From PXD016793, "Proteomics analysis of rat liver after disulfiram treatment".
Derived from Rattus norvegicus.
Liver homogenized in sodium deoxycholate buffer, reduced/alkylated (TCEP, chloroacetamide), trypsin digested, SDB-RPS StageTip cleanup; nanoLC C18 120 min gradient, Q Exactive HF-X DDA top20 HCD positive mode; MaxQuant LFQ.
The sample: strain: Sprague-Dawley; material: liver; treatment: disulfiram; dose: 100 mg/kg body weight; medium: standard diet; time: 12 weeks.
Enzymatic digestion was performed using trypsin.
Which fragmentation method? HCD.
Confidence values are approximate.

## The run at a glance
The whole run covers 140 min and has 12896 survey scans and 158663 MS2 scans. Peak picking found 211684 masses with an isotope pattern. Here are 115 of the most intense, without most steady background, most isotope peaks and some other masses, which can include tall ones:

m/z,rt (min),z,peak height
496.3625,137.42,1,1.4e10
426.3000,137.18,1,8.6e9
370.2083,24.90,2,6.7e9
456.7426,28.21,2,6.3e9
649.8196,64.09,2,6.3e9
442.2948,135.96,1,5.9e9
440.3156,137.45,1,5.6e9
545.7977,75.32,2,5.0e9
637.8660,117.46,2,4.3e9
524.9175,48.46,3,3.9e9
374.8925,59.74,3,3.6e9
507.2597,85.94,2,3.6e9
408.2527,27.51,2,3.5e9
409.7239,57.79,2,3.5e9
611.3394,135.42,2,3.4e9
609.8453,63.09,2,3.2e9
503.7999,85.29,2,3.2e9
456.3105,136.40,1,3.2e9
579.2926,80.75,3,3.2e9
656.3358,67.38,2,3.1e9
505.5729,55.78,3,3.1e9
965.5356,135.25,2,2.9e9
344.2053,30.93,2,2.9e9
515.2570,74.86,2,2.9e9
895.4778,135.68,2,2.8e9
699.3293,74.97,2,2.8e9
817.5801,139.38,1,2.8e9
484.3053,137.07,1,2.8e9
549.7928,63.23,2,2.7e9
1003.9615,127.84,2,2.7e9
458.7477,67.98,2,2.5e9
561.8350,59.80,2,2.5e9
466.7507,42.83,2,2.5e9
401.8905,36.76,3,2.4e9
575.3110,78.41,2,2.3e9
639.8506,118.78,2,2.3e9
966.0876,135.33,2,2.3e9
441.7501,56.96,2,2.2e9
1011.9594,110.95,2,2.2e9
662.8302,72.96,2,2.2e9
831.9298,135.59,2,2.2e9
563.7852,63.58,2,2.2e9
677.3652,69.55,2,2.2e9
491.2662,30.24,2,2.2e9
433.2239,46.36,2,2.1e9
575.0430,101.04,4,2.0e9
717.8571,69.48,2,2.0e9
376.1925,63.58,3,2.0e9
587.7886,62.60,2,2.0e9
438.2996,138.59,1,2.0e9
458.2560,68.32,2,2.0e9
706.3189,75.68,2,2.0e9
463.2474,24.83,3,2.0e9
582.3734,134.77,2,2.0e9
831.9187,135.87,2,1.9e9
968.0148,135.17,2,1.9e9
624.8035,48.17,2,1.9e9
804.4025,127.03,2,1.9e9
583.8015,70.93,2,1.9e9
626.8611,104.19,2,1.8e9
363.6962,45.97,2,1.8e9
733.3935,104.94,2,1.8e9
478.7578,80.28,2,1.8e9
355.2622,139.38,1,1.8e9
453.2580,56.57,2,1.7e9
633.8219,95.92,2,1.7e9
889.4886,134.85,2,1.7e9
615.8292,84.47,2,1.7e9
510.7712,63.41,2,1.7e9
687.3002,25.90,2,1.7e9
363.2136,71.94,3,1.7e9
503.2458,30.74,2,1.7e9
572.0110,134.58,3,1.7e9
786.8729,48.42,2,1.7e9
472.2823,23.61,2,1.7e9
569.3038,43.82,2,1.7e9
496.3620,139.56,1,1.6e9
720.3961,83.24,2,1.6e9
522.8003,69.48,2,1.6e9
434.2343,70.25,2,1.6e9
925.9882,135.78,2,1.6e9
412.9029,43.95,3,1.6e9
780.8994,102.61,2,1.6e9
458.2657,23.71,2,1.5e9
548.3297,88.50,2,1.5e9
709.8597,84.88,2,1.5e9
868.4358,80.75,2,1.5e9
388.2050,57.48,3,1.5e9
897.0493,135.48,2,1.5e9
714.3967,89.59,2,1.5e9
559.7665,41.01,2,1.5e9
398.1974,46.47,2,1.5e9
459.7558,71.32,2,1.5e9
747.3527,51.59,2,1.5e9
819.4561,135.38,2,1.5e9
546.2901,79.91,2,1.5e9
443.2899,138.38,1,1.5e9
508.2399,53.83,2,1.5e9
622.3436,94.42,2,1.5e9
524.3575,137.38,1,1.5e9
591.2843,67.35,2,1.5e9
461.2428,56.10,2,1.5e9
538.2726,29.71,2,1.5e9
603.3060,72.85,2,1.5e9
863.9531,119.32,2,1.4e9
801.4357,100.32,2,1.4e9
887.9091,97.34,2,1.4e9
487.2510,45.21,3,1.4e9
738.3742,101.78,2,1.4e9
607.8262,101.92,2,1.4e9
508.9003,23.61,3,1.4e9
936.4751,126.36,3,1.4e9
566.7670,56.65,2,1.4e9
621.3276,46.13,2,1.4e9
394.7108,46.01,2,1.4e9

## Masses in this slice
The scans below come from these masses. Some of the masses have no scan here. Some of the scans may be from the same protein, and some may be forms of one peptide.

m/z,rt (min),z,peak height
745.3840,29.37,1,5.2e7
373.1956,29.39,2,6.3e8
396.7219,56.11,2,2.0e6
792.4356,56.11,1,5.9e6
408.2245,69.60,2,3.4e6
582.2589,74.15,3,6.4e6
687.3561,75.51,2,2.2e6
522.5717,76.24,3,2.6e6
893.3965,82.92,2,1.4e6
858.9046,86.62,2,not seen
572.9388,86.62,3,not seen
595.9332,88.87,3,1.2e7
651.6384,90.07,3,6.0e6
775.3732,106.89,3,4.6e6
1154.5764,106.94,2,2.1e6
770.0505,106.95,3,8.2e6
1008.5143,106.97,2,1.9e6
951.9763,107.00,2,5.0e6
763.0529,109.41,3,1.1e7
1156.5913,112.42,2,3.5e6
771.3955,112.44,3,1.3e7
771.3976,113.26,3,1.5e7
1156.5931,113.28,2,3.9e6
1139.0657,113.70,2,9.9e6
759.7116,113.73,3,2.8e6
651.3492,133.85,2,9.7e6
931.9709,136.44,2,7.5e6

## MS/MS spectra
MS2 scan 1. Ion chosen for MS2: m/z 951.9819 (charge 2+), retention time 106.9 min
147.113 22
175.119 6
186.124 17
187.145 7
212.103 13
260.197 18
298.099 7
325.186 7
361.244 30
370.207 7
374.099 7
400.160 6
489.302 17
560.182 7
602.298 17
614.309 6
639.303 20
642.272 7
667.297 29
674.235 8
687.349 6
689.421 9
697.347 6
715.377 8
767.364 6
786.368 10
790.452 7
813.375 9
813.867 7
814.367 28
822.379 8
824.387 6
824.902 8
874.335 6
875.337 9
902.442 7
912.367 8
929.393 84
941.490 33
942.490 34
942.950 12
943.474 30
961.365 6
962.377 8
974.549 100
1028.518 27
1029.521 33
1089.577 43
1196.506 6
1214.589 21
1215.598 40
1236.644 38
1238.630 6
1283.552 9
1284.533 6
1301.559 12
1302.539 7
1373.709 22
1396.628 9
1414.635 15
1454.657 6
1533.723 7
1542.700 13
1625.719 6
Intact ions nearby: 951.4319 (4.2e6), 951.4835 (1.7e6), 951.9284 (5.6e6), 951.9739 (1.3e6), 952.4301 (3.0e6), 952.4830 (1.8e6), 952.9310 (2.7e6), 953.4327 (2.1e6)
Interpretation: VGVNC(cam)HFDPSTSLQTIK (90%)
From: Betaine--homocysteine S-methyltransferase 1 (Bhmt, O09171)
Matched peaks:
* 147.113 = y1
* 260.197 = y2
* 361.244 = y3
* 489.302 = y4
* 689.421 = y6
* 974.549 = y9
* 1089.577 = y10
* 1236.644 = y11
* 1373.709 = y12
* 687.349 = y12++
* 1533.723 = y13
* 767.364 = y13++
* 824.387 = y14++
* 902.442 = y16++
* 370.207 = b4
* 667.297 = b6
* 814.367 = b7
* 929.393 = b8
* 1301.559 = b12
* 1414.635 = b13
* 1542.700 = b14
* 822.379 = b15++
* 912.367 = b8-NH3
* 1196.506 = b11-H2O
* 1283.552 = b12-H2O
* 1284.533 = b12-NH3
* 642.272 = b12-H2O++
* 1396.628 = b13-H2O
* 1625.719 = b15-H2O
* 813.375 = b15-H2O++
* 813.867 = b15-NH3++
* 639.303 = a6
* 786.368 = a7
* 298.099 = internal-C(cam)H
* 400.160 = internal-HFD

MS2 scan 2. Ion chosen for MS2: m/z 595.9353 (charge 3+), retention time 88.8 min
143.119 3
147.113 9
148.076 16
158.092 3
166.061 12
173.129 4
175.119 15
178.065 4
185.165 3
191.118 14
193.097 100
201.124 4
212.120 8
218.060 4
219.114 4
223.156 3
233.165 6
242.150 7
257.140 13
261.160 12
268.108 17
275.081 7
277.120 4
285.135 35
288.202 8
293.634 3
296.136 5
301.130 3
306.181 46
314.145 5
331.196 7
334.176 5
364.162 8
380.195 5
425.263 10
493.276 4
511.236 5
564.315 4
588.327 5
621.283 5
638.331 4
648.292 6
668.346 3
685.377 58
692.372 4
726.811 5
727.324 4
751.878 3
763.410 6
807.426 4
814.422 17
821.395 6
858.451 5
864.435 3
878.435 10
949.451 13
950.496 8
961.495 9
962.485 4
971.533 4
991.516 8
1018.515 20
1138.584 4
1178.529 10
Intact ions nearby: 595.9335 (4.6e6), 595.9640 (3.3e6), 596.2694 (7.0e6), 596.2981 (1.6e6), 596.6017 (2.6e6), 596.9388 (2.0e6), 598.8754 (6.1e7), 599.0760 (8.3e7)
Interpretation: (cam)-YIGGC(cam)C(cam)GFEPYHIR (70%)
From: Betaine--homocysteine S-methyltransferase 1 (Bhmt, O09171) (or a close relative), if the peptide is right
Matched peaks:
* 175.119 = y1
* 288.202 = y2
* 425.263 = y3
* 588.327 = y4
* 685.377 = y5
* 814.422 = y6
* 961.495 = y7
* 1018.515 = y8
* 1178.529 = y9
* 726.811 = y12++
* 334.176 = b2
* 158.092 = y1-NH3
* 668.346 = y5-NH3
* 193.097 = a1
* 306.181 = a2
* 218.060 = internal-GC(cam)
* 275.081 = internal-GGC(cam)
* 277.120 = internal-FE
* 301.130 = internal-YH

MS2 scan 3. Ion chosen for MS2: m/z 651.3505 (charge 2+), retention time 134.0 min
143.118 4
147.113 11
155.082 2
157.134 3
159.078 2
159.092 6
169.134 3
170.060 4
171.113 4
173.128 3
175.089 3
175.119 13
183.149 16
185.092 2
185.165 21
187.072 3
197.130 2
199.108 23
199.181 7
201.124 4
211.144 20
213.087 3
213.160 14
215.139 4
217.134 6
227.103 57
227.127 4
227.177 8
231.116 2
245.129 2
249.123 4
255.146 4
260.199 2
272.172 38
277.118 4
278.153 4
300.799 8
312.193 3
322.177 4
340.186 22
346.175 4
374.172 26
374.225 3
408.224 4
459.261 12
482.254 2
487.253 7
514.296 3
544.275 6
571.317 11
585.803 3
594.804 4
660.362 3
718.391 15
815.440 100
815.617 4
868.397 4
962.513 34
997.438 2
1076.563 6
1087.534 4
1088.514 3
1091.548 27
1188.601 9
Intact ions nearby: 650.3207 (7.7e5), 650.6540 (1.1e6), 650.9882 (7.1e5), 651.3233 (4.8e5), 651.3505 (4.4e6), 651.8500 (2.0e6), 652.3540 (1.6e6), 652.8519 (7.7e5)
Interpretation: LPEFPFGLEPR (99%)
From: Betaine--homocysteine S-methyltransferase 1 (Bhmt, O09171)
Matched peaks:
* 175.119 = y1
* 272.172 = y2
* 514.296 = y4
* 571.317 = y5
* 718.391 = y6
* 815.440 = y7
* 408.224 = y7++
* 962.513 = y8
* 1091.548 = y9
* 1188.601 = y10
* 594.804 = y10++
* 211.144 = b2
* 340.186 = b3
* 487.253 = b4
* 255.146 = y2-NH3
* 585.803 = y10-H2O++
* 322.177 = b3-H2O
* 183.149 = a2
* 312.193 = a3
* 459.261 = a4
* 143.118 = internal-GL-CO
* 171.113 = internal-GL
* 199.108 = internal-PE-CO
* 217.134 = internal-FP-CO
* 227.103 = internal-PE
* 245.129 = internal-FP
* 249.123 = internal-EF-CO
* 277.118 = internal-EF
* 374.172 = internal-PEF
* 544.275 = internal-PFGLE

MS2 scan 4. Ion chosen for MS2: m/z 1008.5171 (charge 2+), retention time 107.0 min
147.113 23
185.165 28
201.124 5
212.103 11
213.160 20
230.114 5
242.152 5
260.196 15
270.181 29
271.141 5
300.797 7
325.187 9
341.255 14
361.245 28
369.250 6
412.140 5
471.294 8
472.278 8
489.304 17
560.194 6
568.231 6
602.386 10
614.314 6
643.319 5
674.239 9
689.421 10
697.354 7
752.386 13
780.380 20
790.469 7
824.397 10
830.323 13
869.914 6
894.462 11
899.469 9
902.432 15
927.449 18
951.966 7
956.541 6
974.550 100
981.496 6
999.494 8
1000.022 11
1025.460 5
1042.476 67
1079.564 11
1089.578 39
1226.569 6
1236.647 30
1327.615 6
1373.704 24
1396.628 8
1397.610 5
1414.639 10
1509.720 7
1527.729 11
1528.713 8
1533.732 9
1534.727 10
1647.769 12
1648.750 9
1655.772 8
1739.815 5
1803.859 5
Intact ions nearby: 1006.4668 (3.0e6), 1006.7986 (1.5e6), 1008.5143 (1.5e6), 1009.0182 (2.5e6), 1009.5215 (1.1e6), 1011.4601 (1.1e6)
Compared with scan 1, this peptide measures about 113.07 Da heavier. The two peak together, so the shorter may have broken off the longer in the ion source. Recurring here: that scan's y6, y9, y10, y11, y12, y13, y14++ and y16++. Shifted by that mass: scan 1's b6 to 780.380 (b7 here), b7 to 927.449 (b8 here), b8 to 1042.476 (b9 here), b12 to 1414.639 (b13 here), b13 to 1527.729 (b14 here).
Interpretation: IVGVNC(cam)HFDPSTSLQTIK (99%)
From: Betaine--homocysteine S-methyltransferase 1 (Bhmt, O09171)
Matched peaks:
* 147.113 = y1
* 260.196 = y2
* 361.245 = y3
* 489.304 = y4
* 602.386 = y5
* 689.421 = y6
* 790.469 = y7
* 974.550 = y9
* 1089.578 = y10
* 1236.647 = y11
* 1373.704 = y12
* 1533.732 = y13
* 1647.769 = y14
* 824.397 = y14++
* 1803.859 = y16
* 902.432 = y16++
* 951.966 = y17++
* 213.160 = b2
* 270.181 = b3
* 369.250 = b4
* 643.319 = b6
* 780.380 = b7
* 927.449 = b8
* 1042.476 = b9
* 1226.569 = b11
* 1327.615 = b12
* 1414.639 = b13
* 1527.729 = b14
* 1655.772 = b15
* 471.294 = y4-H2O
* 472.278 = y4-NH3
* 956.541 = y9-H2O
* 1025.460 = b9-NH3
* 1396.628 = b13-H2O
* 1397.610 = b13-NH3
* 1509.720 = b14-H2O
* 1739.815 = b16-NH3
* 869.914 = b16-H2O++
* 185.165 = a2
* 341.255 = a4
* 752.386 = a7
* 201.124 = internal-SL
* 212.103 = internal-QT-H2O
* 230.114 = internal-QT
* 242.152 = internal-LQ
* 271.141 = internal-GVN
* 412.140 = internal-NC(cam)H
* 560.194 = internal-C(cam)HFD
* 614.314 = internal-PSTSLQ
* 1534.727 = y13 isotope

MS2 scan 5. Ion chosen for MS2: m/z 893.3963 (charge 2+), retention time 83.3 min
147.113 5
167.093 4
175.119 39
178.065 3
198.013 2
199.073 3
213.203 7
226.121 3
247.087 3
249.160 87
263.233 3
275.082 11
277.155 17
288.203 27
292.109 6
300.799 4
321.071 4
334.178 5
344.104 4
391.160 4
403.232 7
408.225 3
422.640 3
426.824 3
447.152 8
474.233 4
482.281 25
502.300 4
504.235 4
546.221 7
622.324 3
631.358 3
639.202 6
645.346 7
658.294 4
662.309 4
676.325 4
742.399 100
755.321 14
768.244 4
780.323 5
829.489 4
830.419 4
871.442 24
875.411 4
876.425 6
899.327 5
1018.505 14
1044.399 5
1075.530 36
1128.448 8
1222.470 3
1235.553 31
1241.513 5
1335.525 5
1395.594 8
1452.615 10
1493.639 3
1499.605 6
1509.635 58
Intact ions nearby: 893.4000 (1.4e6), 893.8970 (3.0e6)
Interpretation: YIGGC(cam)C(cam)GFEPYH(cam)IR (90%)
From: Betaine--homocysteine S-methyltransferase 1 (Bhmt, O09171) (or a close relative)
Matched peaks:
* 175.119 = y1
* 288.203 = y2
* 482.281 = y3
* 645.346 = y4
* 742.399 = y5
* 871.442 = y6
* 1018.505 = y7
* 1075.530 = y8
* 1235.553 = y9
* 1395.594 = y10
* 1452.615 = y11
* 1509.635 = y12
* 755.321 = y12++
* 277.155 = b2
* 334.178 = b3
* 1044.399 = b9
* 249.160 = a2
* 275.082 = internal-GGC(cam)
* 321.071 = internal-C(cam)C(cam)

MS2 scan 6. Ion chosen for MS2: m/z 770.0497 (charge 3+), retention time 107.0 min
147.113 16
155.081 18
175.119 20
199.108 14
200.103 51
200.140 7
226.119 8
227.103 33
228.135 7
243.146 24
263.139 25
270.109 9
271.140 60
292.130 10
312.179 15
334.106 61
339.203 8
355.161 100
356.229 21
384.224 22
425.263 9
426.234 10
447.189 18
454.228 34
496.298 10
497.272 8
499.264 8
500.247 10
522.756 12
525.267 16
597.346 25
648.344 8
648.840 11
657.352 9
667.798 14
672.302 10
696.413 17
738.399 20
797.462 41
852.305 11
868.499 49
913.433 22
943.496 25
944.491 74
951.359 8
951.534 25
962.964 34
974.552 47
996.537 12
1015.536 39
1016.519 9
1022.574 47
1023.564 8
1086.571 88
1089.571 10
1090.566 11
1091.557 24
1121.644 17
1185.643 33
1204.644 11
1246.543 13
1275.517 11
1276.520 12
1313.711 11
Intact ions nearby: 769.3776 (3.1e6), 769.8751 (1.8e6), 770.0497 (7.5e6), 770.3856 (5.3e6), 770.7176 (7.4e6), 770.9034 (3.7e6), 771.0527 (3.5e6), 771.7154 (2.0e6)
Interpretation: AGAAIVGVNC(cam)HFDPSTSLQTIK, carrying a sodium ion in place of a proton (+21.982 Da) at an undetermined site (40%)
From: Betaine--homocysteine S-methyltransferase 1 (Bhmt, O09171), if the peptide is right
Matched peaks:
* 147.113 = y1
* 974.552 = y9
* 913.433 = y16++
* 962.964 = y17++
* 200.103 = b3
* 271.140 = b4
* 384.224 = b5
* 667.798 = b13++
* 243.146 = a4
* 356.229 = a5

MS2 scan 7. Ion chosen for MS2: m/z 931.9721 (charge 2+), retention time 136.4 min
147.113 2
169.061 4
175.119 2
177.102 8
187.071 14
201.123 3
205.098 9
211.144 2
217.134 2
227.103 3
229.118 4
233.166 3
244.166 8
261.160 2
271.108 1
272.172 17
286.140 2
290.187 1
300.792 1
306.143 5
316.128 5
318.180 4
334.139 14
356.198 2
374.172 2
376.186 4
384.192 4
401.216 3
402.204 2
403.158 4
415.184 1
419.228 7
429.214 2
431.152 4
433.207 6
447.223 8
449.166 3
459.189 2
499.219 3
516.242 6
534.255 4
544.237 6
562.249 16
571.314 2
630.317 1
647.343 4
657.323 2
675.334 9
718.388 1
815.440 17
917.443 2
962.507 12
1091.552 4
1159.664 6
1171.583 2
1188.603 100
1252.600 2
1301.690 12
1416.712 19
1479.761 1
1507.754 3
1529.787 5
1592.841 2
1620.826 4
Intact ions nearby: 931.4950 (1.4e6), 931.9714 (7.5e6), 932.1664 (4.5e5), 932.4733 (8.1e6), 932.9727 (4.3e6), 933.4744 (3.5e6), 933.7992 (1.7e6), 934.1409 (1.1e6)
Relative to scan 3, this peptide measures about 561.24 Da heavier. The peaks in common include scan 3's y1, y2, y5, y6, y7, y8, y9 and y10.
Interpretation: Q(deam)GFIDLPEFPFGLEPR (99%)
From: Betaine--homocysteine S-methyltransferase 1 (Bhmt, O09171)
Matched peaks:
* 175.119 = y1
* 272.172 = y2
* 401.216 = y3
* 571.314 = y5
* 718.388 = y6
* 815.440 = y7
* 962.507 = y8
* 1091.552 = y9
* 1188.603 = y10
* 1301.690 = y11
* 1416.712 = y12
* 1529.787 = y13
* 187.071 = b2
* 334.139 = b3
* 447.223 = b4
* 562.249 = b5
* 675.334 = b6
* 384.192 = y3-NH3
* 1171.583 = y10-NH3
* 169.061 = b2-H2O
* 316.128 = b3-H2O
* 429.214 = b4-H2O
* 544.237 = b5-H2O
* 657.323 = b6-H2O
* 306.143 = a3
* 419.228 = a4
* 534.255 = a5
* 647.343 = a6
* 177.102 = internal-GF-CO
* 201.123 = internal-ID-CO
* 205.098 = internal-GF
* 211.144 = internal-LP
* 227.103 = internal-PE
* 229.118 = internal-ID
* 233.166 = internal-FI-CO
* 261.160 = internal-FI
* 318.180 = internal-GFI
* 374.172 = internal-PEF
* 376.186 = internal-FID
* 433.207 = internal-GFID

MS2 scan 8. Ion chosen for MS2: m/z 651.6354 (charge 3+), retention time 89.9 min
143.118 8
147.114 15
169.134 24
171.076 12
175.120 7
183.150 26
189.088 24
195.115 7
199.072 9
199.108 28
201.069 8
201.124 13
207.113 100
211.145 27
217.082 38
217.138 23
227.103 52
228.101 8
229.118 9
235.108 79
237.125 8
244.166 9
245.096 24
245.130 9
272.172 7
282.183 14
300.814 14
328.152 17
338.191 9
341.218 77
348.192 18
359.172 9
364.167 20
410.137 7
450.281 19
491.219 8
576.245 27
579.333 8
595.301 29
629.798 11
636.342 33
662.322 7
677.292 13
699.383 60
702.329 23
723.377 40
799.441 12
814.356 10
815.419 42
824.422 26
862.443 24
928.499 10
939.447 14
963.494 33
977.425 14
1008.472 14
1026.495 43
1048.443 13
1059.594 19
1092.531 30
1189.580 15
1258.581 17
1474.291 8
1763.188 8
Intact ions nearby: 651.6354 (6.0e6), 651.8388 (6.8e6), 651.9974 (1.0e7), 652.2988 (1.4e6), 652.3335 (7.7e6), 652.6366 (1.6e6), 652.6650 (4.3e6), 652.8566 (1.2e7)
Interpretation: AYLMSQPLAYHTPDC(cam)GK picked at isotope +1 (85%)
From: a variant or close relative of Betaine--homocysteine S-methyltransferase 1 (Bhmt, O09171)
Matched peaks:
* 147.114 = y1
* 364.167 = y3
* 576.245 = y5
* 677.292 = y6
* 814.356 = y7
* 977.425 = y8
* 1048.443 = y9
* 1258.581 = y11
* 629.798 = y11++
* 235.108 = b2
* 348.192 = b3
* 207.113 = a2
* 282.183 = internal-PLA

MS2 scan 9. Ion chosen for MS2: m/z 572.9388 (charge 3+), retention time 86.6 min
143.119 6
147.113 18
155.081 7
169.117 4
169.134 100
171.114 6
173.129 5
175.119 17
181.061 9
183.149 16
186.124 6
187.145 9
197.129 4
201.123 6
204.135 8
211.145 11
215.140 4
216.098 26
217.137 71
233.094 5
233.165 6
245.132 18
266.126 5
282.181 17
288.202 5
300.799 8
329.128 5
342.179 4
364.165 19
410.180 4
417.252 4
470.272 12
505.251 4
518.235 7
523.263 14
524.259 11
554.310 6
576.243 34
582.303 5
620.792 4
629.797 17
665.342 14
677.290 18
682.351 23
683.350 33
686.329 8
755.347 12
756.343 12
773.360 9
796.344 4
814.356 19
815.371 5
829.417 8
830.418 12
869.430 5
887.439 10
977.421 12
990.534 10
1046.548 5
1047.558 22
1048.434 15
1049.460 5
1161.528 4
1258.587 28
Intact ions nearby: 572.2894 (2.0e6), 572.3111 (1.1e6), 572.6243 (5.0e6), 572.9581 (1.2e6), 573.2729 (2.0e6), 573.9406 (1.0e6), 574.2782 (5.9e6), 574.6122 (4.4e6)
Interpretation: LM(ox)SHALAYHTPDC(cam)GK (60%); or LMSH(ox)ALAYHTPDC(cam)GK (25%)
The fragments leave the site open.
From: Betaine--homocysteine S-methyltransferase 1 (Bhmt, O09171)
Matched peaks, assuming the first:
* 147.113 = y1
* 204.135 = y2
* 364.165 = y3
* 576.243 = y5
* 677.290 = y6
* 814.356 = y7
* 977.421 = y8
* 1048.434 = y9
* 1161.528 = y10
* 186.124 = y2-H2O
* 796.344 = y7-H2O
* 197.129 = b2-CH4SO

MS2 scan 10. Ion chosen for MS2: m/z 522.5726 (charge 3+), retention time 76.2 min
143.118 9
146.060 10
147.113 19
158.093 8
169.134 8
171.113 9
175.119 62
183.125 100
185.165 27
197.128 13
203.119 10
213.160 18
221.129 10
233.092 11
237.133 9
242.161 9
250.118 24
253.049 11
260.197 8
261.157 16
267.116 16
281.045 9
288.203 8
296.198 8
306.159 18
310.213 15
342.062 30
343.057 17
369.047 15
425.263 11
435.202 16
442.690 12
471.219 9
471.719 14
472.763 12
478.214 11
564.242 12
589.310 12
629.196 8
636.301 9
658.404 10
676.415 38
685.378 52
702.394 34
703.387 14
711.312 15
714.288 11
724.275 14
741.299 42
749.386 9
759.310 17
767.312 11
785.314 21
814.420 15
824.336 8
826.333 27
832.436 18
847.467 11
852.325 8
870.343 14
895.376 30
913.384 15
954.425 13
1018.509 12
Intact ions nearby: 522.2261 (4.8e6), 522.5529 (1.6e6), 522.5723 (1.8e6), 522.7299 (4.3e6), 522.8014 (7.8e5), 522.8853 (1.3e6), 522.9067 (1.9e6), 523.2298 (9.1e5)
Against scan 5, this peptide measures about 220.08 Da lighter. The peaks in common include scan 5's y1 and y2. Moved by the same mass: scan 5's y4 to 425.263 (y3 here).
Interpretation: IGGC(cam)C(cam)GFEPYHIR (99%)
From: Betaine--homocysteine S-methyltransferase 1 (Bhmt, O09171) (or a close relative)
Matched peaks:
* 175.119 = y1
* 288.203 = y2
* 425.263 = y3
* 685.378 = y5
* 814.420 = y6
* 1018.509 = y8
* 171.113 = b2
* 158.093 = y1-NH3
* 143.118 = a2

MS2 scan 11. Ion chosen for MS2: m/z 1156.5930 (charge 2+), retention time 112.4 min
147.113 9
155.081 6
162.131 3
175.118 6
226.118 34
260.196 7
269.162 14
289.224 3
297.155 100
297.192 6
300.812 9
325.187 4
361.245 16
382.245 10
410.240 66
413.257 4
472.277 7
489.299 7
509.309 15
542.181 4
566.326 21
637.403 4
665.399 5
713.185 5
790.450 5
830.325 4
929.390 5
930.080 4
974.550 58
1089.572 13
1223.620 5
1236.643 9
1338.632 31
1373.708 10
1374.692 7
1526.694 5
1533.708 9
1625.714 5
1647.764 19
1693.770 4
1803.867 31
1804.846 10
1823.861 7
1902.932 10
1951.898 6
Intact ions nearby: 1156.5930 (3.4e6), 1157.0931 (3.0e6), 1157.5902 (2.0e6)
Against scan 4, the neutral mass is about 296.15 Da heavier. The peaks in common include that scan's y4, y9, y10, y11, y12, y13, y14 and y16. Moved by the same mass: that scan's b2 to 509.309 (b6 here), b3 to 566.326 (b7 here), b4 to 665.399 (b8 here), b8 to 1223.620 (b12 here), b9 to 1338.632 (b13 here).
Interpretation: (+26)-AGAAIVGVNC(cam)HFDPSTSLQTIK (90%)
From: Betaine--homocysteine S-methyltransferase 1 (Bhmt, O09171)
Matched peaks:
* 147.113 = y1
* 260.196 = y2
* 361.245 = y3
* 489.299 = y4
* 974.550 = y9
* 1089.572 = y10
* 1236.643 = y11
* 1373.708 = y12
* 1533.708 = y13
* 1647.764 = y14
* 1803.867 = y16
* 1902.932 = y17
* 155.081 = b2
* 226.118 = b3
* 297.155 = b4
* 410.240 = b5
* 509.309 = b6
* 566.326 = b7
* 665.399 = b8
* 1223.620 = b12
* 1338.632 = b13
* 1823.861 = b18
* 1951.898 = b19
* 472.277 = y4-NH3
* 1693.770 = b17-NH3
* 269.162 = a4
* 382.245 = a5
* 637.403 = a8

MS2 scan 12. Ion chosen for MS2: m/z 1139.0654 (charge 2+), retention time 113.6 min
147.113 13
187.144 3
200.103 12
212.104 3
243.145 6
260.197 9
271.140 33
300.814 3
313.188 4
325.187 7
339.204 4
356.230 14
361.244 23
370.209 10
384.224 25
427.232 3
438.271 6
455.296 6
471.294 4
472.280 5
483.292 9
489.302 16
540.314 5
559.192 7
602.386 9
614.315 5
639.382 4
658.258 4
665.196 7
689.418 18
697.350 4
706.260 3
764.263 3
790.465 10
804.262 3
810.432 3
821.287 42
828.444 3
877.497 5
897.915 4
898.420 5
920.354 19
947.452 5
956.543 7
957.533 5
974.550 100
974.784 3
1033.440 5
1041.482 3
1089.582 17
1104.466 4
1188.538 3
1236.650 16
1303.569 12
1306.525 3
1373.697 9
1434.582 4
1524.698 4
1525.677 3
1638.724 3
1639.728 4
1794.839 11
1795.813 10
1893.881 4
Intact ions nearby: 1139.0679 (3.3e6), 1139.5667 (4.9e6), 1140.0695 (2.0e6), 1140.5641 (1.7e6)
Relative to scan 11, this peptide measures about 35.06 Da lighter. The peaks in common include scan 11's y1, y2, y3, y4, y9, y10, y11 and y12. Shifted by that mass: that scan's b12 to 1188.538, b13 to 1303.569.
Interpretation: AGAAIVGVNC(triox)HFDPSTSLQTIK (90%)
From: Betaine--homocysteine S-methyltransferase 1 (Bhmt, O09171)
Matched peaks:
* 147.113 = y1
* 260.197 = y2
* 361.244 = y3
* 489.302 = y4
* 602.386 = y5
* 689.418 = y6
* 790.465 = y7
* 877.497 = y8
* 974.550 = y9
* 1089.582 = y10
* 1236.650 = y11
* 1373.697 = y12
* 1524.698 = y13
* 1794.839 = y16
* 897.915 = y16++
* 947.452 = y17++
* 200.103 = b3
* 271.140 = b4
* 384.224 = b5
* 483.292 = b6
* 540.314 = b7
* 639.382 = b8
* 1041.482 = b11
* 1188.538 = b12
* 1303.569 = b13
* 471.294 = y4-H2O
* 472.280 = y4-NH3
* 956.543 = y9-H2O
* 243.145 = a4
* 356.230 = a5
* 455.296 = a6
* 313.188 = internal-GAAI
* 370.209 = internal-VGVN
* 614.315 = internal-PSTSLQ
* 898.420 = y16++ isotope

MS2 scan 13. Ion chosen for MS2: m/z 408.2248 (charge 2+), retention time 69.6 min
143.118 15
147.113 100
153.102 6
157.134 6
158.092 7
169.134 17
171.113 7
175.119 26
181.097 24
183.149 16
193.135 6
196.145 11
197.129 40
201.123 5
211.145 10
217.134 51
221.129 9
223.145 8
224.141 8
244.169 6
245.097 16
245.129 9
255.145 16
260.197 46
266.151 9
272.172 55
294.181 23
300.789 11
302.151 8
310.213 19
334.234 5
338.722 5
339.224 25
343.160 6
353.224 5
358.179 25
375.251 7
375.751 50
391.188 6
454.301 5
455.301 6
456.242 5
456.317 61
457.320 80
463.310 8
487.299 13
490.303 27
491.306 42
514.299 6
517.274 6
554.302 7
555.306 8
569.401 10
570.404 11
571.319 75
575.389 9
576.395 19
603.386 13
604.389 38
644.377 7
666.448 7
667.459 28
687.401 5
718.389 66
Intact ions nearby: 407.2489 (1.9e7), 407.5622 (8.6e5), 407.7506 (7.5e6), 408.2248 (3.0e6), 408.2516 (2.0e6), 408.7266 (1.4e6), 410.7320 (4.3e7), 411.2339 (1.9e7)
Against scan 3, this peptide measures about 486.25 Da lighter. Shared peaks include scan 3's y1, y2, y4, y5 and y6.
Interpretation: PFGLEPR (95%)
From: Betaine--homocysteine S-methyltransferase 1 (Bhmt, O09171) (or a close relative)
Matched peaks:
* 175.119 = y1
* 272.172 = y2
* 514.299 = y4
* 571.319 = y5
* 718.389 = y6
* 245.129 = b2
* 302.151 = b3
* 158.092 = y1-NH3
* 255.145 = y2-NH3
* 217.134 = a2

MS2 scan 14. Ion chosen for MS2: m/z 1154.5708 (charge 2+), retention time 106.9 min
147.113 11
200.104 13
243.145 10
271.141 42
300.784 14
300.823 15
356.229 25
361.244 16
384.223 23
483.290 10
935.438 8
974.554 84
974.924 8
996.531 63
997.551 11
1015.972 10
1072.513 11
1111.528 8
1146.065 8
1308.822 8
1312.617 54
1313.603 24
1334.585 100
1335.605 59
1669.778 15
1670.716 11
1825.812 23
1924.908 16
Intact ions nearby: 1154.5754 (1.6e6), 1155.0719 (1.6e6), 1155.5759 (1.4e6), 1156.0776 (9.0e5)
Interpretation: AGAAIVGVNC(cam)HFDPSTSLQTIK, carrying a sodium ion in place of a proton (+21.982 Da) at an undetermined site (40%)
From: Betaine--homocysteine S-methyltransferase 1 (Bhmt, O09171), if the peptide is right
Matched peaks:
* 147.113 = y1
* 361.244 = y3
* 974.554 = y9
* 1669.778 = y14
* 1924.908 = y17
* 200.104 = b3
* 271.141 = b4
* 384.223 = b5
* 483.290 = b6
* 1334.585 = b13
* 1015.972 = b20-H2O++
* 1072.513 = b21-H2O++
* 243.145 = a4
* 356.229 = a5
* 1146.065 = precursor-NH3++

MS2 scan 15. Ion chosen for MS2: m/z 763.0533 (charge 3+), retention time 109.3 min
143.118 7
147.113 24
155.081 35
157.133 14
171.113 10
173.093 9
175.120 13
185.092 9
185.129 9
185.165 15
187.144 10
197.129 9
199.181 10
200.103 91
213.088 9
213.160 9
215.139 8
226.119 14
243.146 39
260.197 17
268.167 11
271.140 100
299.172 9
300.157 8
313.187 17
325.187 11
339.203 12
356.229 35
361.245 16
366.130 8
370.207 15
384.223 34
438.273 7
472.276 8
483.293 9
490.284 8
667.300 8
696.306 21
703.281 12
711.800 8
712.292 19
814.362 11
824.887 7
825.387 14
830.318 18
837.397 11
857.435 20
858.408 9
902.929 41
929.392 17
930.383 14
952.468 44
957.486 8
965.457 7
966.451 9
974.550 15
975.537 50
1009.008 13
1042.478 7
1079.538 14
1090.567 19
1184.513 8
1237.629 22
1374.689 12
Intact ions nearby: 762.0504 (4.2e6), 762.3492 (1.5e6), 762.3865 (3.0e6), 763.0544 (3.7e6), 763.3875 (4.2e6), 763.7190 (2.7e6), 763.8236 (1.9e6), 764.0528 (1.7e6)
Relative to scan 12, this peptide measures about 10.02 Da heavier. Shared peaks include scan 12's b3, b4, b5, b6, y1, y2 and y3. Moved by the same mass, divided by the ion's charge: that scan's y16++ to 902.929, y17++ to 952.468.
Interpretation: AGAAIVGVNC(cam)HFDPSTSLQ(deam)TIK (98%)
From: Betaine--homocysteine S-methyltransferase 1 (Bhmt, O09171)
Matched peaks:
* 147.113 = y1
* 260.197 = y2
* 361.245 = y3
* 490.284 = y4
* 975.537 = y9
* 1090.567 = y10
* 1237.629 = y11
* 1374.689 = y12
* 824.887 = y14++
* 902.929 = y16++
* 952.468 = y17++
* 1009.008 = y18++
* 200.103 = b3
* 271.140 = b4
* 384.223 = b5
* 483.293 = b6
* 472.276 = y4-H2O
* 243.146 = a4
* 356.229 = a5
* 157.133 = internal-AI-CO
* 185.092 = internal-PS
* 185.129 = internal-AI
* 185.165 = internal-IV-CO
* 187.144 = internal-TI-CO
* 197.129 = internal-TI-H2O
* 213.088 = internal-DP
* 213.160 = internal-IV
* 215.139 = internal-TI
* 313.187 = internal-GAAI
* 370.207 = internal-VGVN
* 825.387 = y14++ isotope

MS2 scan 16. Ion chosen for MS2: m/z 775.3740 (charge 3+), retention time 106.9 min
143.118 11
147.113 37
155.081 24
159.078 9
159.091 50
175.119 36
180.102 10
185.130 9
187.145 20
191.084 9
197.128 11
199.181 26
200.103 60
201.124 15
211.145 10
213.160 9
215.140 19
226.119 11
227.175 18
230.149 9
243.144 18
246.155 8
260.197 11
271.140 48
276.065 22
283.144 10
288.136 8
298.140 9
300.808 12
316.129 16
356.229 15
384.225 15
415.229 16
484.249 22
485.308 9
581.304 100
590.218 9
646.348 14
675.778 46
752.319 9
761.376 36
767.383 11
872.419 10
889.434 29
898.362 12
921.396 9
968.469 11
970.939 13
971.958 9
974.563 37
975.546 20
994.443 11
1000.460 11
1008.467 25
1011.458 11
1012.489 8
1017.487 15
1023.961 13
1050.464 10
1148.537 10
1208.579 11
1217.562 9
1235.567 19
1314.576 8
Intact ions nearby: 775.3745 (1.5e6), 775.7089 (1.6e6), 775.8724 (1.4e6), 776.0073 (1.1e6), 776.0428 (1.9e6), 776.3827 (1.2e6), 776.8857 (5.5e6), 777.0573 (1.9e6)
Interpretation: AGAAIVGVNC(cam)HFDPSTSLQTIK plus a calcium ion in place of two protons (+37.947 Da), site not determined (40%)
From: Betaine--homocysteine S-methyltransferase 1 (Bhmt, O09171), if the peptide is right
Matched peaks:
* 147.113 = y1
* 260.197 = y2
* 974.563 = y9
* 970.939 = y17++
* 200.103 = b3
* 271.140 = b4
* 384.225 = b5
* 675.778 = b13++
* 1023.961 = b20-H2O++
* 243.144 = a4
* 356.229 = a5

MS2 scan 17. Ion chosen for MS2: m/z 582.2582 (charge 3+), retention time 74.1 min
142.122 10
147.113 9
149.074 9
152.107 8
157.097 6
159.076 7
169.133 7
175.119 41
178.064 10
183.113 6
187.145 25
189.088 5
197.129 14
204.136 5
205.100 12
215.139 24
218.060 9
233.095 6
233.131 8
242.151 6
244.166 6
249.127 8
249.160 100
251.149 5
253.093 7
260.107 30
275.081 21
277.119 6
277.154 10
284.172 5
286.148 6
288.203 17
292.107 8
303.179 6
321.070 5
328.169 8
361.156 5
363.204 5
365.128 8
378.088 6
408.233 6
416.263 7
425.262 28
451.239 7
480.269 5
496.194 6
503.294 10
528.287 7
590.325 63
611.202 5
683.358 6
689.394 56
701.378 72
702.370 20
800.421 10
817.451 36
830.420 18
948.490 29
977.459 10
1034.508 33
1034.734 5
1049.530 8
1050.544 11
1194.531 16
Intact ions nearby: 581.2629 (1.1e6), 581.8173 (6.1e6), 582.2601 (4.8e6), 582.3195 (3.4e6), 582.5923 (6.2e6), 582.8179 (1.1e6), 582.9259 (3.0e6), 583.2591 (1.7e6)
Relative to scan 5, the neutral mass is about 41.03 Da lighter. The peaks in common include scan 5's b2, y1 and y2. Shifted by that mass: that scan's y5 to 701.378, y6 to 830.420, y8 to 1034.508, y9 to 1194.531.
Interpretation: YIGGC(cam)C(cam)GFEP(ox)YHIR (75%)
From: Betaine--homocysteine S-methyltransferase 1 (Bhmt, O09171) (or a close relative), if the peptide is right
Matched peaks:
* 175.119 = y1
* 288.203 = y2
* 425.262 = y3
* 701.378 = y5
* 830.420 = y6
* 1034.508 = y8
* 1194.531 = y9
* 277.154 = b2
* 408.233 = y3-NH3
* 286.148 = y4-NH3++
* 249.160 = a2
* 275.081 = internal-GGC(cam)
* 365.128 = internal-C(cam)GF
* 378.088 = internal-GC(cam)C(cam)

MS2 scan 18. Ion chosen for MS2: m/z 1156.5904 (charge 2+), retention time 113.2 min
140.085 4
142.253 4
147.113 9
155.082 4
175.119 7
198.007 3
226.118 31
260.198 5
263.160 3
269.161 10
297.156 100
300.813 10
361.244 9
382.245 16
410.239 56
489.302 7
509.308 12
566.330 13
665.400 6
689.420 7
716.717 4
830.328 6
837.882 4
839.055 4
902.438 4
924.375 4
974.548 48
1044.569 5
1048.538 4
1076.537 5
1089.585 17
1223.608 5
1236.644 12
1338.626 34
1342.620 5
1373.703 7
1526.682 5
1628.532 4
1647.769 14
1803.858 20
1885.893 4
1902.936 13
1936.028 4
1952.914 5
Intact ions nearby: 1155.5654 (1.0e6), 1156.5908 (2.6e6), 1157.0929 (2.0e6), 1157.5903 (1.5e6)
The same precursor as scan 11. Recurring here: that scan's y4, y9, y10, y11, y12, y14, y16 and y17.
Interpretation: (+26)-AGAAIVGVNC(cam)HFDPSTSLQTIK (90%)
From: Betaine--homocysteine S-methyltransferase 1 (Bhmt, O09171)
Matched peaks:
* 147.113 = y1
* 260.198 = y2
* 361.244 = y3
* 489.302 = y4
* 689.420 = y6
* 974.548 = y9
* 1089.585 = y10
* 1236.644 = y11
* 1373.703 = y12
* 1647.769 = y14
* 1803.858 = y16
* 902.438 = y16++
* 1902.936 = y17
* 155.082 = b2
* 226.118 = b3
* 297.156 = b4
* 410.239 = b5
* 509.308 = b6
* 566.330 = b7
* 665.400 = b8
* 1076.537 = b11
* 1223.608 = b12
* 1338.626 = b13
* 1885.893 = y17-NH3
* 269.161 = a4
* 382.245 = a5
* 1048.538 = a11

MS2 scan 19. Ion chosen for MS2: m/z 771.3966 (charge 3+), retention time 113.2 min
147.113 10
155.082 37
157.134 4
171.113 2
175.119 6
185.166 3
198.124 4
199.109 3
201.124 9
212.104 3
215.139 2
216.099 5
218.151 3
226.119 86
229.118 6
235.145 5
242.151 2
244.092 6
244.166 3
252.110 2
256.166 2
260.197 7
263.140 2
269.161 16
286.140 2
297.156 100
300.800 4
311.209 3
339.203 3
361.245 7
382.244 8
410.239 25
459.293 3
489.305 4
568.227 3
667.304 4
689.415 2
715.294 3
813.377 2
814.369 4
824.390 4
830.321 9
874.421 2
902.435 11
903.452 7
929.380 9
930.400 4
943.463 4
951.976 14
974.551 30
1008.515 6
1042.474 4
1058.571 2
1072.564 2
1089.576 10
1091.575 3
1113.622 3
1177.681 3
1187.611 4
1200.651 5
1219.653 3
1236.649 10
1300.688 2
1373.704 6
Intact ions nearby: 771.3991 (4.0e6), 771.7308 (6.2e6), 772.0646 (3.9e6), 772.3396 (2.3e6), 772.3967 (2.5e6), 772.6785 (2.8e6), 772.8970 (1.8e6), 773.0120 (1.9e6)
Same neutral mass as scan 18, at another charge and at about the same time. Recurring here: scan 18's y3, y4, y6, y9, y10, y11, y12 and y16++.
Interpretation: (+26)-AGAAIVGVNC(cam)HFDPSTSLQTIK (90%)
From: Betaine--homocysteine S-methyltransferase 1 (Bhmt, O09171)
Matched peaks:
* 147.113 = y1
* 260.197 = y2
* 361.245 = y3
* 489.305 = y4
* 689.415 = y6
* 974.551 = y9
* 1089.576 = y10
* 1236.649 = y11
* 1373.704 = y12
* 824.390 = y14++
* 902.435 = y16++
* 951.976 = y17++
* 1008.515 = y18++
* 155.082 = b2
* 226.119 = b3
* 297.156 = b4
* 410.239 = b5
* 943.463 = y17-NH3++
* 198.124 = a3
* 269.161 = a4
* 382.244 = a5
* 201.124 = internal-SL
* 215.139 = internal-TI
* 242.151 = internal-LQ
* 256.166 = internal-AAI
* 286.140 = internal-PST

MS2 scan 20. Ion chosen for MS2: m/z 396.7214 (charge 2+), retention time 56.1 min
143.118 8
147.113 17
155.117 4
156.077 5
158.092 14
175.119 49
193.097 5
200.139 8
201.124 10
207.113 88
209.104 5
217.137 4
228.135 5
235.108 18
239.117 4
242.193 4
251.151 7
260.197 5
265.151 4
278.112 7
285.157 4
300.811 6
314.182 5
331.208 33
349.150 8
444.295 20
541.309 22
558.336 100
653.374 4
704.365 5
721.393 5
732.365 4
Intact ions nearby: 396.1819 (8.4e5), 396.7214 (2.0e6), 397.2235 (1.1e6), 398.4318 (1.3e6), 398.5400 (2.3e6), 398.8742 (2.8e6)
Interpretation: AYNLGVR (99%)
From: Betaine--homocysteine S-methyltransferase 1 (Bhmt, O09171) (or a close relative)
Matched peaks:
* 175.119 = y1
* 331.208 = y3
* 444.295 = y4
* 558.336 = y5
* 721.393 = y6
* 235.108 = b2
* 349.150 = b3
* 158.092 = y1-NH3
* 314.182 = y3-NH3
* 541.309 = y5-NH3
* 704.365 = y6-NH3
* 207.113 = a2
* 200.139 = internal-NL-CO
* 228.135 = internal-NL
* 278.112 = internal-YN
* 285.157 = internal-NLG

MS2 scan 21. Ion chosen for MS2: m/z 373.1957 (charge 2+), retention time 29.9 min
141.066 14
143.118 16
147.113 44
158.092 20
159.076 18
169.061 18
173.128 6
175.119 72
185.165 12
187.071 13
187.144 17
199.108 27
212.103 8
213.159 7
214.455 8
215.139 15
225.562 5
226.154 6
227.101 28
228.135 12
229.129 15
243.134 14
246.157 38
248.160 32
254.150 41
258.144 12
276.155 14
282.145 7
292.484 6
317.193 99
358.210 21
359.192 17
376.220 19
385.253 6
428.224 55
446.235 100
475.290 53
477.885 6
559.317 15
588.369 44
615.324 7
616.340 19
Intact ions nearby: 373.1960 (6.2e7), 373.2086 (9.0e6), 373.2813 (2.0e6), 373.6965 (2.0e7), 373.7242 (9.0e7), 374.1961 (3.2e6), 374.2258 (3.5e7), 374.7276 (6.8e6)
Interpretation: EGLEAAR (95%)
From: Betaine--homocysteine S-methyltransferase 1 (Bhmt, O09171)
Matched peaks:
* 175.119 = y1
* 246.157 = y2
* 317.193 = y3
* 446.235 = y4
* 559.317 = y5
* 616.340 = y6
* 187.071 = b2
* 158.092 = y1-NH3
* 229.129 = y2-NH3
* 428.224 = y4-H2O
* 169.061 = b2-H2O
* 282.145 = b3-H2O
* 159.076 = a2
* 215.139 = internal-LE-CO
* 243.134 = internal-LE

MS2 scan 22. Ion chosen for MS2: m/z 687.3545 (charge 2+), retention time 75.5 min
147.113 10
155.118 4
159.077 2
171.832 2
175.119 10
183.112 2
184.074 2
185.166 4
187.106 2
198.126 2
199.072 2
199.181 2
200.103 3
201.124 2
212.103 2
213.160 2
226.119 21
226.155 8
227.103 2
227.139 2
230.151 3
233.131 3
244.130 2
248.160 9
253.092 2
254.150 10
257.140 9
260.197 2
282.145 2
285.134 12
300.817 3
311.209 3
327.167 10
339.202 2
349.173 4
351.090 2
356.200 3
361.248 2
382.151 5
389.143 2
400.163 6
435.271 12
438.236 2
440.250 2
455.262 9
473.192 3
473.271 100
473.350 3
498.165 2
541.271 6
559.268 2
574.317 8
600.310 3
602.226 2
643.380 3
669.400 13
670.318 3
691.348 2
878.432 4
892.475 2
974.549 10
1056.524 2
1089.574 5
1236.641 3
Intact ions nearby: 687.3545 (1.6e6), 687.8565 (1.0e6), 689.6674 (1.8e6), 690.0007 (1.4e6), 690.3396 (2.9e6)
Relative to scan 1, this peptide measures about 529.25 Da lighter. Recurring here: scan 1's y1, y2, y3, y9, y10 and y11.
Interpretation: HFDPSTSLQTIK (99%)
From: Betaine--homocysteine S-methyltransferase 1 (Bhmt, O09171)
Matched peaks:
* 147.113 = y1
* 260.197 = y2
* 361.248 = y3
* 974.549 = y9
* 1089.574 = y10
* 1236.641 = y11
* 285.134 = b2
* 400.163 = b3
* 382.151 = b3-H2O
* 257.140 = a2

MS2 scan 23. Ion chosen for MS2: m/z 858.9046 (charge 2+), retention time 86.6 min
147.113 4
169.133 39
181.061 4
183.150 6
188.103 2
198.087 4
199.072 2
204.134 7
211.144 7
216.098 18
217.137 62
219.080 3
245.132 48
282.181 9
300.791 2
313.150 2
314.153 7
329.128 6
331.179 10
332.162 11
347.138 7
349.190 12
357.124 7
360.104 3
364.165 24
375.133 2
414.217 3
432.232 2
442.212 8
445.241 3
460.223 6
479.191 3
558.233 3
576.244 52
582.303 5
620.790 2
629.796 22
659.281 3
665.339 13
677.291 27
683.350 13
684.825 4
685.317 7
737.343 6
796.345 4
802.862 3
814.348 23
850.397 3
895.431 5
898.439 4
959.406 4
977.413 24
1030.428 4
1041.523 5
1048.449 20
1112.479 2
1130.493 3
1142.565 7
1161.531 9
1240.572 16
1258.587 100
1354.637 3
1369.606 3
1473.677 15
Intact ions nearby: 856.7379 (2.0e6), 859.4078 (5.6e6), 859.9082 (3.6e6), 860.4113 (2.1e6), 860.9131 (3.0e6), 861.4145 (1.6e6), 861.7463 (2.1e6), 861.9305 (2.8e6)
Interpretation: LMSH(ox)ALAYHTPDC(cam)GK (60%); or LM(ox)SHALAYHTPDC(cam)GK (25%)
The fragments leave the site open.
From: Betaine--homocysteine S-methyltransferase 1 (Bhmt, O09171)
Matched peaks, assuming the first:
* 147.113 = y1
* 204.134 = y2
* 364.165 = y3
* 479.191 = y4
* 576.244 = y5
* 677.291 = y6
* 814.348 = y7
* 977.413 = y8
* 1048.449 = y9
* 1161.531 = y10
* 245.132 = b2
* 332.162 = b3
* 347.138 = y3-NH3
* 558.233 = y5-H2O
* 659.281 = y6-H2O
* 796.345 = y7-H2O
* 959.406 = y8-H2O
* 314.153 = b3-H2O
* 217.137 = a2
* 219.080 = internal-MS

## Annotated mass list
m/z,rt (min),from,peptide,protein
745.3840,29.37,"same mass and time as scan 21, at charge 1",EGLEAAR,Bhmt
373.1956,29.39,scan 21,EGLEAAR,Bhmt
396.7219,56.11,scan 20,AYNLGVR,Bhmt (or a close relative)
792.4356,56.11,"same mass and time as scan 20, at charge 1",AYNLGVR,Bhmt (or a close relative)
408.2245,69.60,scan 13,PFGLEPR,Bhmt (or a close relative)
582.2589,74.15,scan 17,YIGGC(cam)C(cam)GFEP(ox)YHIR (uncertain),"Bhmt (or a close relative), if the peptide is right"
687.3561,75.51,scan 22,HFDPSTSLQTIK,Bhmt
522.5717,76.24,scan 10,IGGC(cam)C(cam)GFEPYHIR,Bhmt (or a close relative)
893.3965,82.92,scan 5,YIGGC(cam)C(cam)GFEPYH(cam)IR,Bhmt (or a close relative)
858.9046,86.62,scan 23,LMSH(ox)ALAYHTPDC(cam)GK (site uncertain),Bhmt
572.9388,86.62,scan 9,LM(ox)SHALAYHTPDC(cam)GK (site uncertain),Bhmt
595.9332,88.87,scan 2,(cam)-YIGGC(cam)C(cam)GFEPYHIR (uncertain),"Bhmt (or a close relative), if the peptide is right"
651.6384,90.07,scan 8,AYLMSQPLAYHTPDC(cam)GK picked at isotope +1,a variant or close relative of Bhmt
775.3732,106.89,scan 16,AGAAIVGVNC(cam)HFDPSTSLQTIK + a calcium ion in place of two protons (+37.947 Da) (site open) (only a guess),"Bhmt, if the peptide is right"
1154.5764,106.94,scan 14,"AGAAIVGVNC(cam)HFDPSTSLQTIK and a sodium ion in place of a proton (+21.982 Da), position not fixed by the fragments (only a guess)","Bhmt, if the peptide is right"
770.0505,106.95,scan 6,"AGAAIVGVNC(cam)HFDPSTSLQTIK and a sodium ion in place of a proton (+21.982 Da), position not fixed by the fragments (only a guess)","Bhmt, if the peptide is right"
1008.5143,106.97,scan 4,IVGVNC(cam)HFDPSTSLQTIK,Bhmt
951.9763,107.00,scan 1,VGVNC(cam)HFDPSTSLQTIK,Bhmt
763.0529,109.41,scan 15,AGAAIVGVNC(cam)HFDPSTSLQ(deam)TIK,Bhmt
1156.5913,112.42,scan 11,(+26)-AGAAIVGVNC(cam)HFDPSTSLQTIK,Bhmt
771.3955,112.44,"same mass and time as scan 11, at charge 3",(+26)-AGAAIVGVNC(cam)HFDPSTSLQTIK,Bhmt
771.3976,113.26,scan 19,(+26)-AGAAIVGVNC(cam)HFDPSTSLQTIK,Bhmt
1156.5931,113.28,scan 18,(+26)-AGAAIVGVNC(cam)HFDPSTSLQTIK,Bhmt
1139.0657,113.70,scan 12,AGAAIVGVNC(triox)HFDPSTSLQTIK,Bhmt
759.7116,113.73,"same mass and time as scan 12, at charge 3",AGAAIVGVNC(triox)HFDPSTSLQTIK,Bhmt
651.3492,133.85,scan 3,LPEFPFGLEPR,Bhmt
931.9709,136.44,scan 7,Q(deam)GFIDLPEFPFGLEPR,Bhmt

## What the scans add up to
- Scans 1, 3, 4, 5, 7, 8, 9, 10, 11, 12, 13, 15, 18, 19, 20, 21, 22 and 23: 13 peptides of Betaine--homocysteine S-methyltransferase 1 (Bhmt, O09171) or of its close relatives. Scans 2, 6, 14, 16 and 17 may belong here too.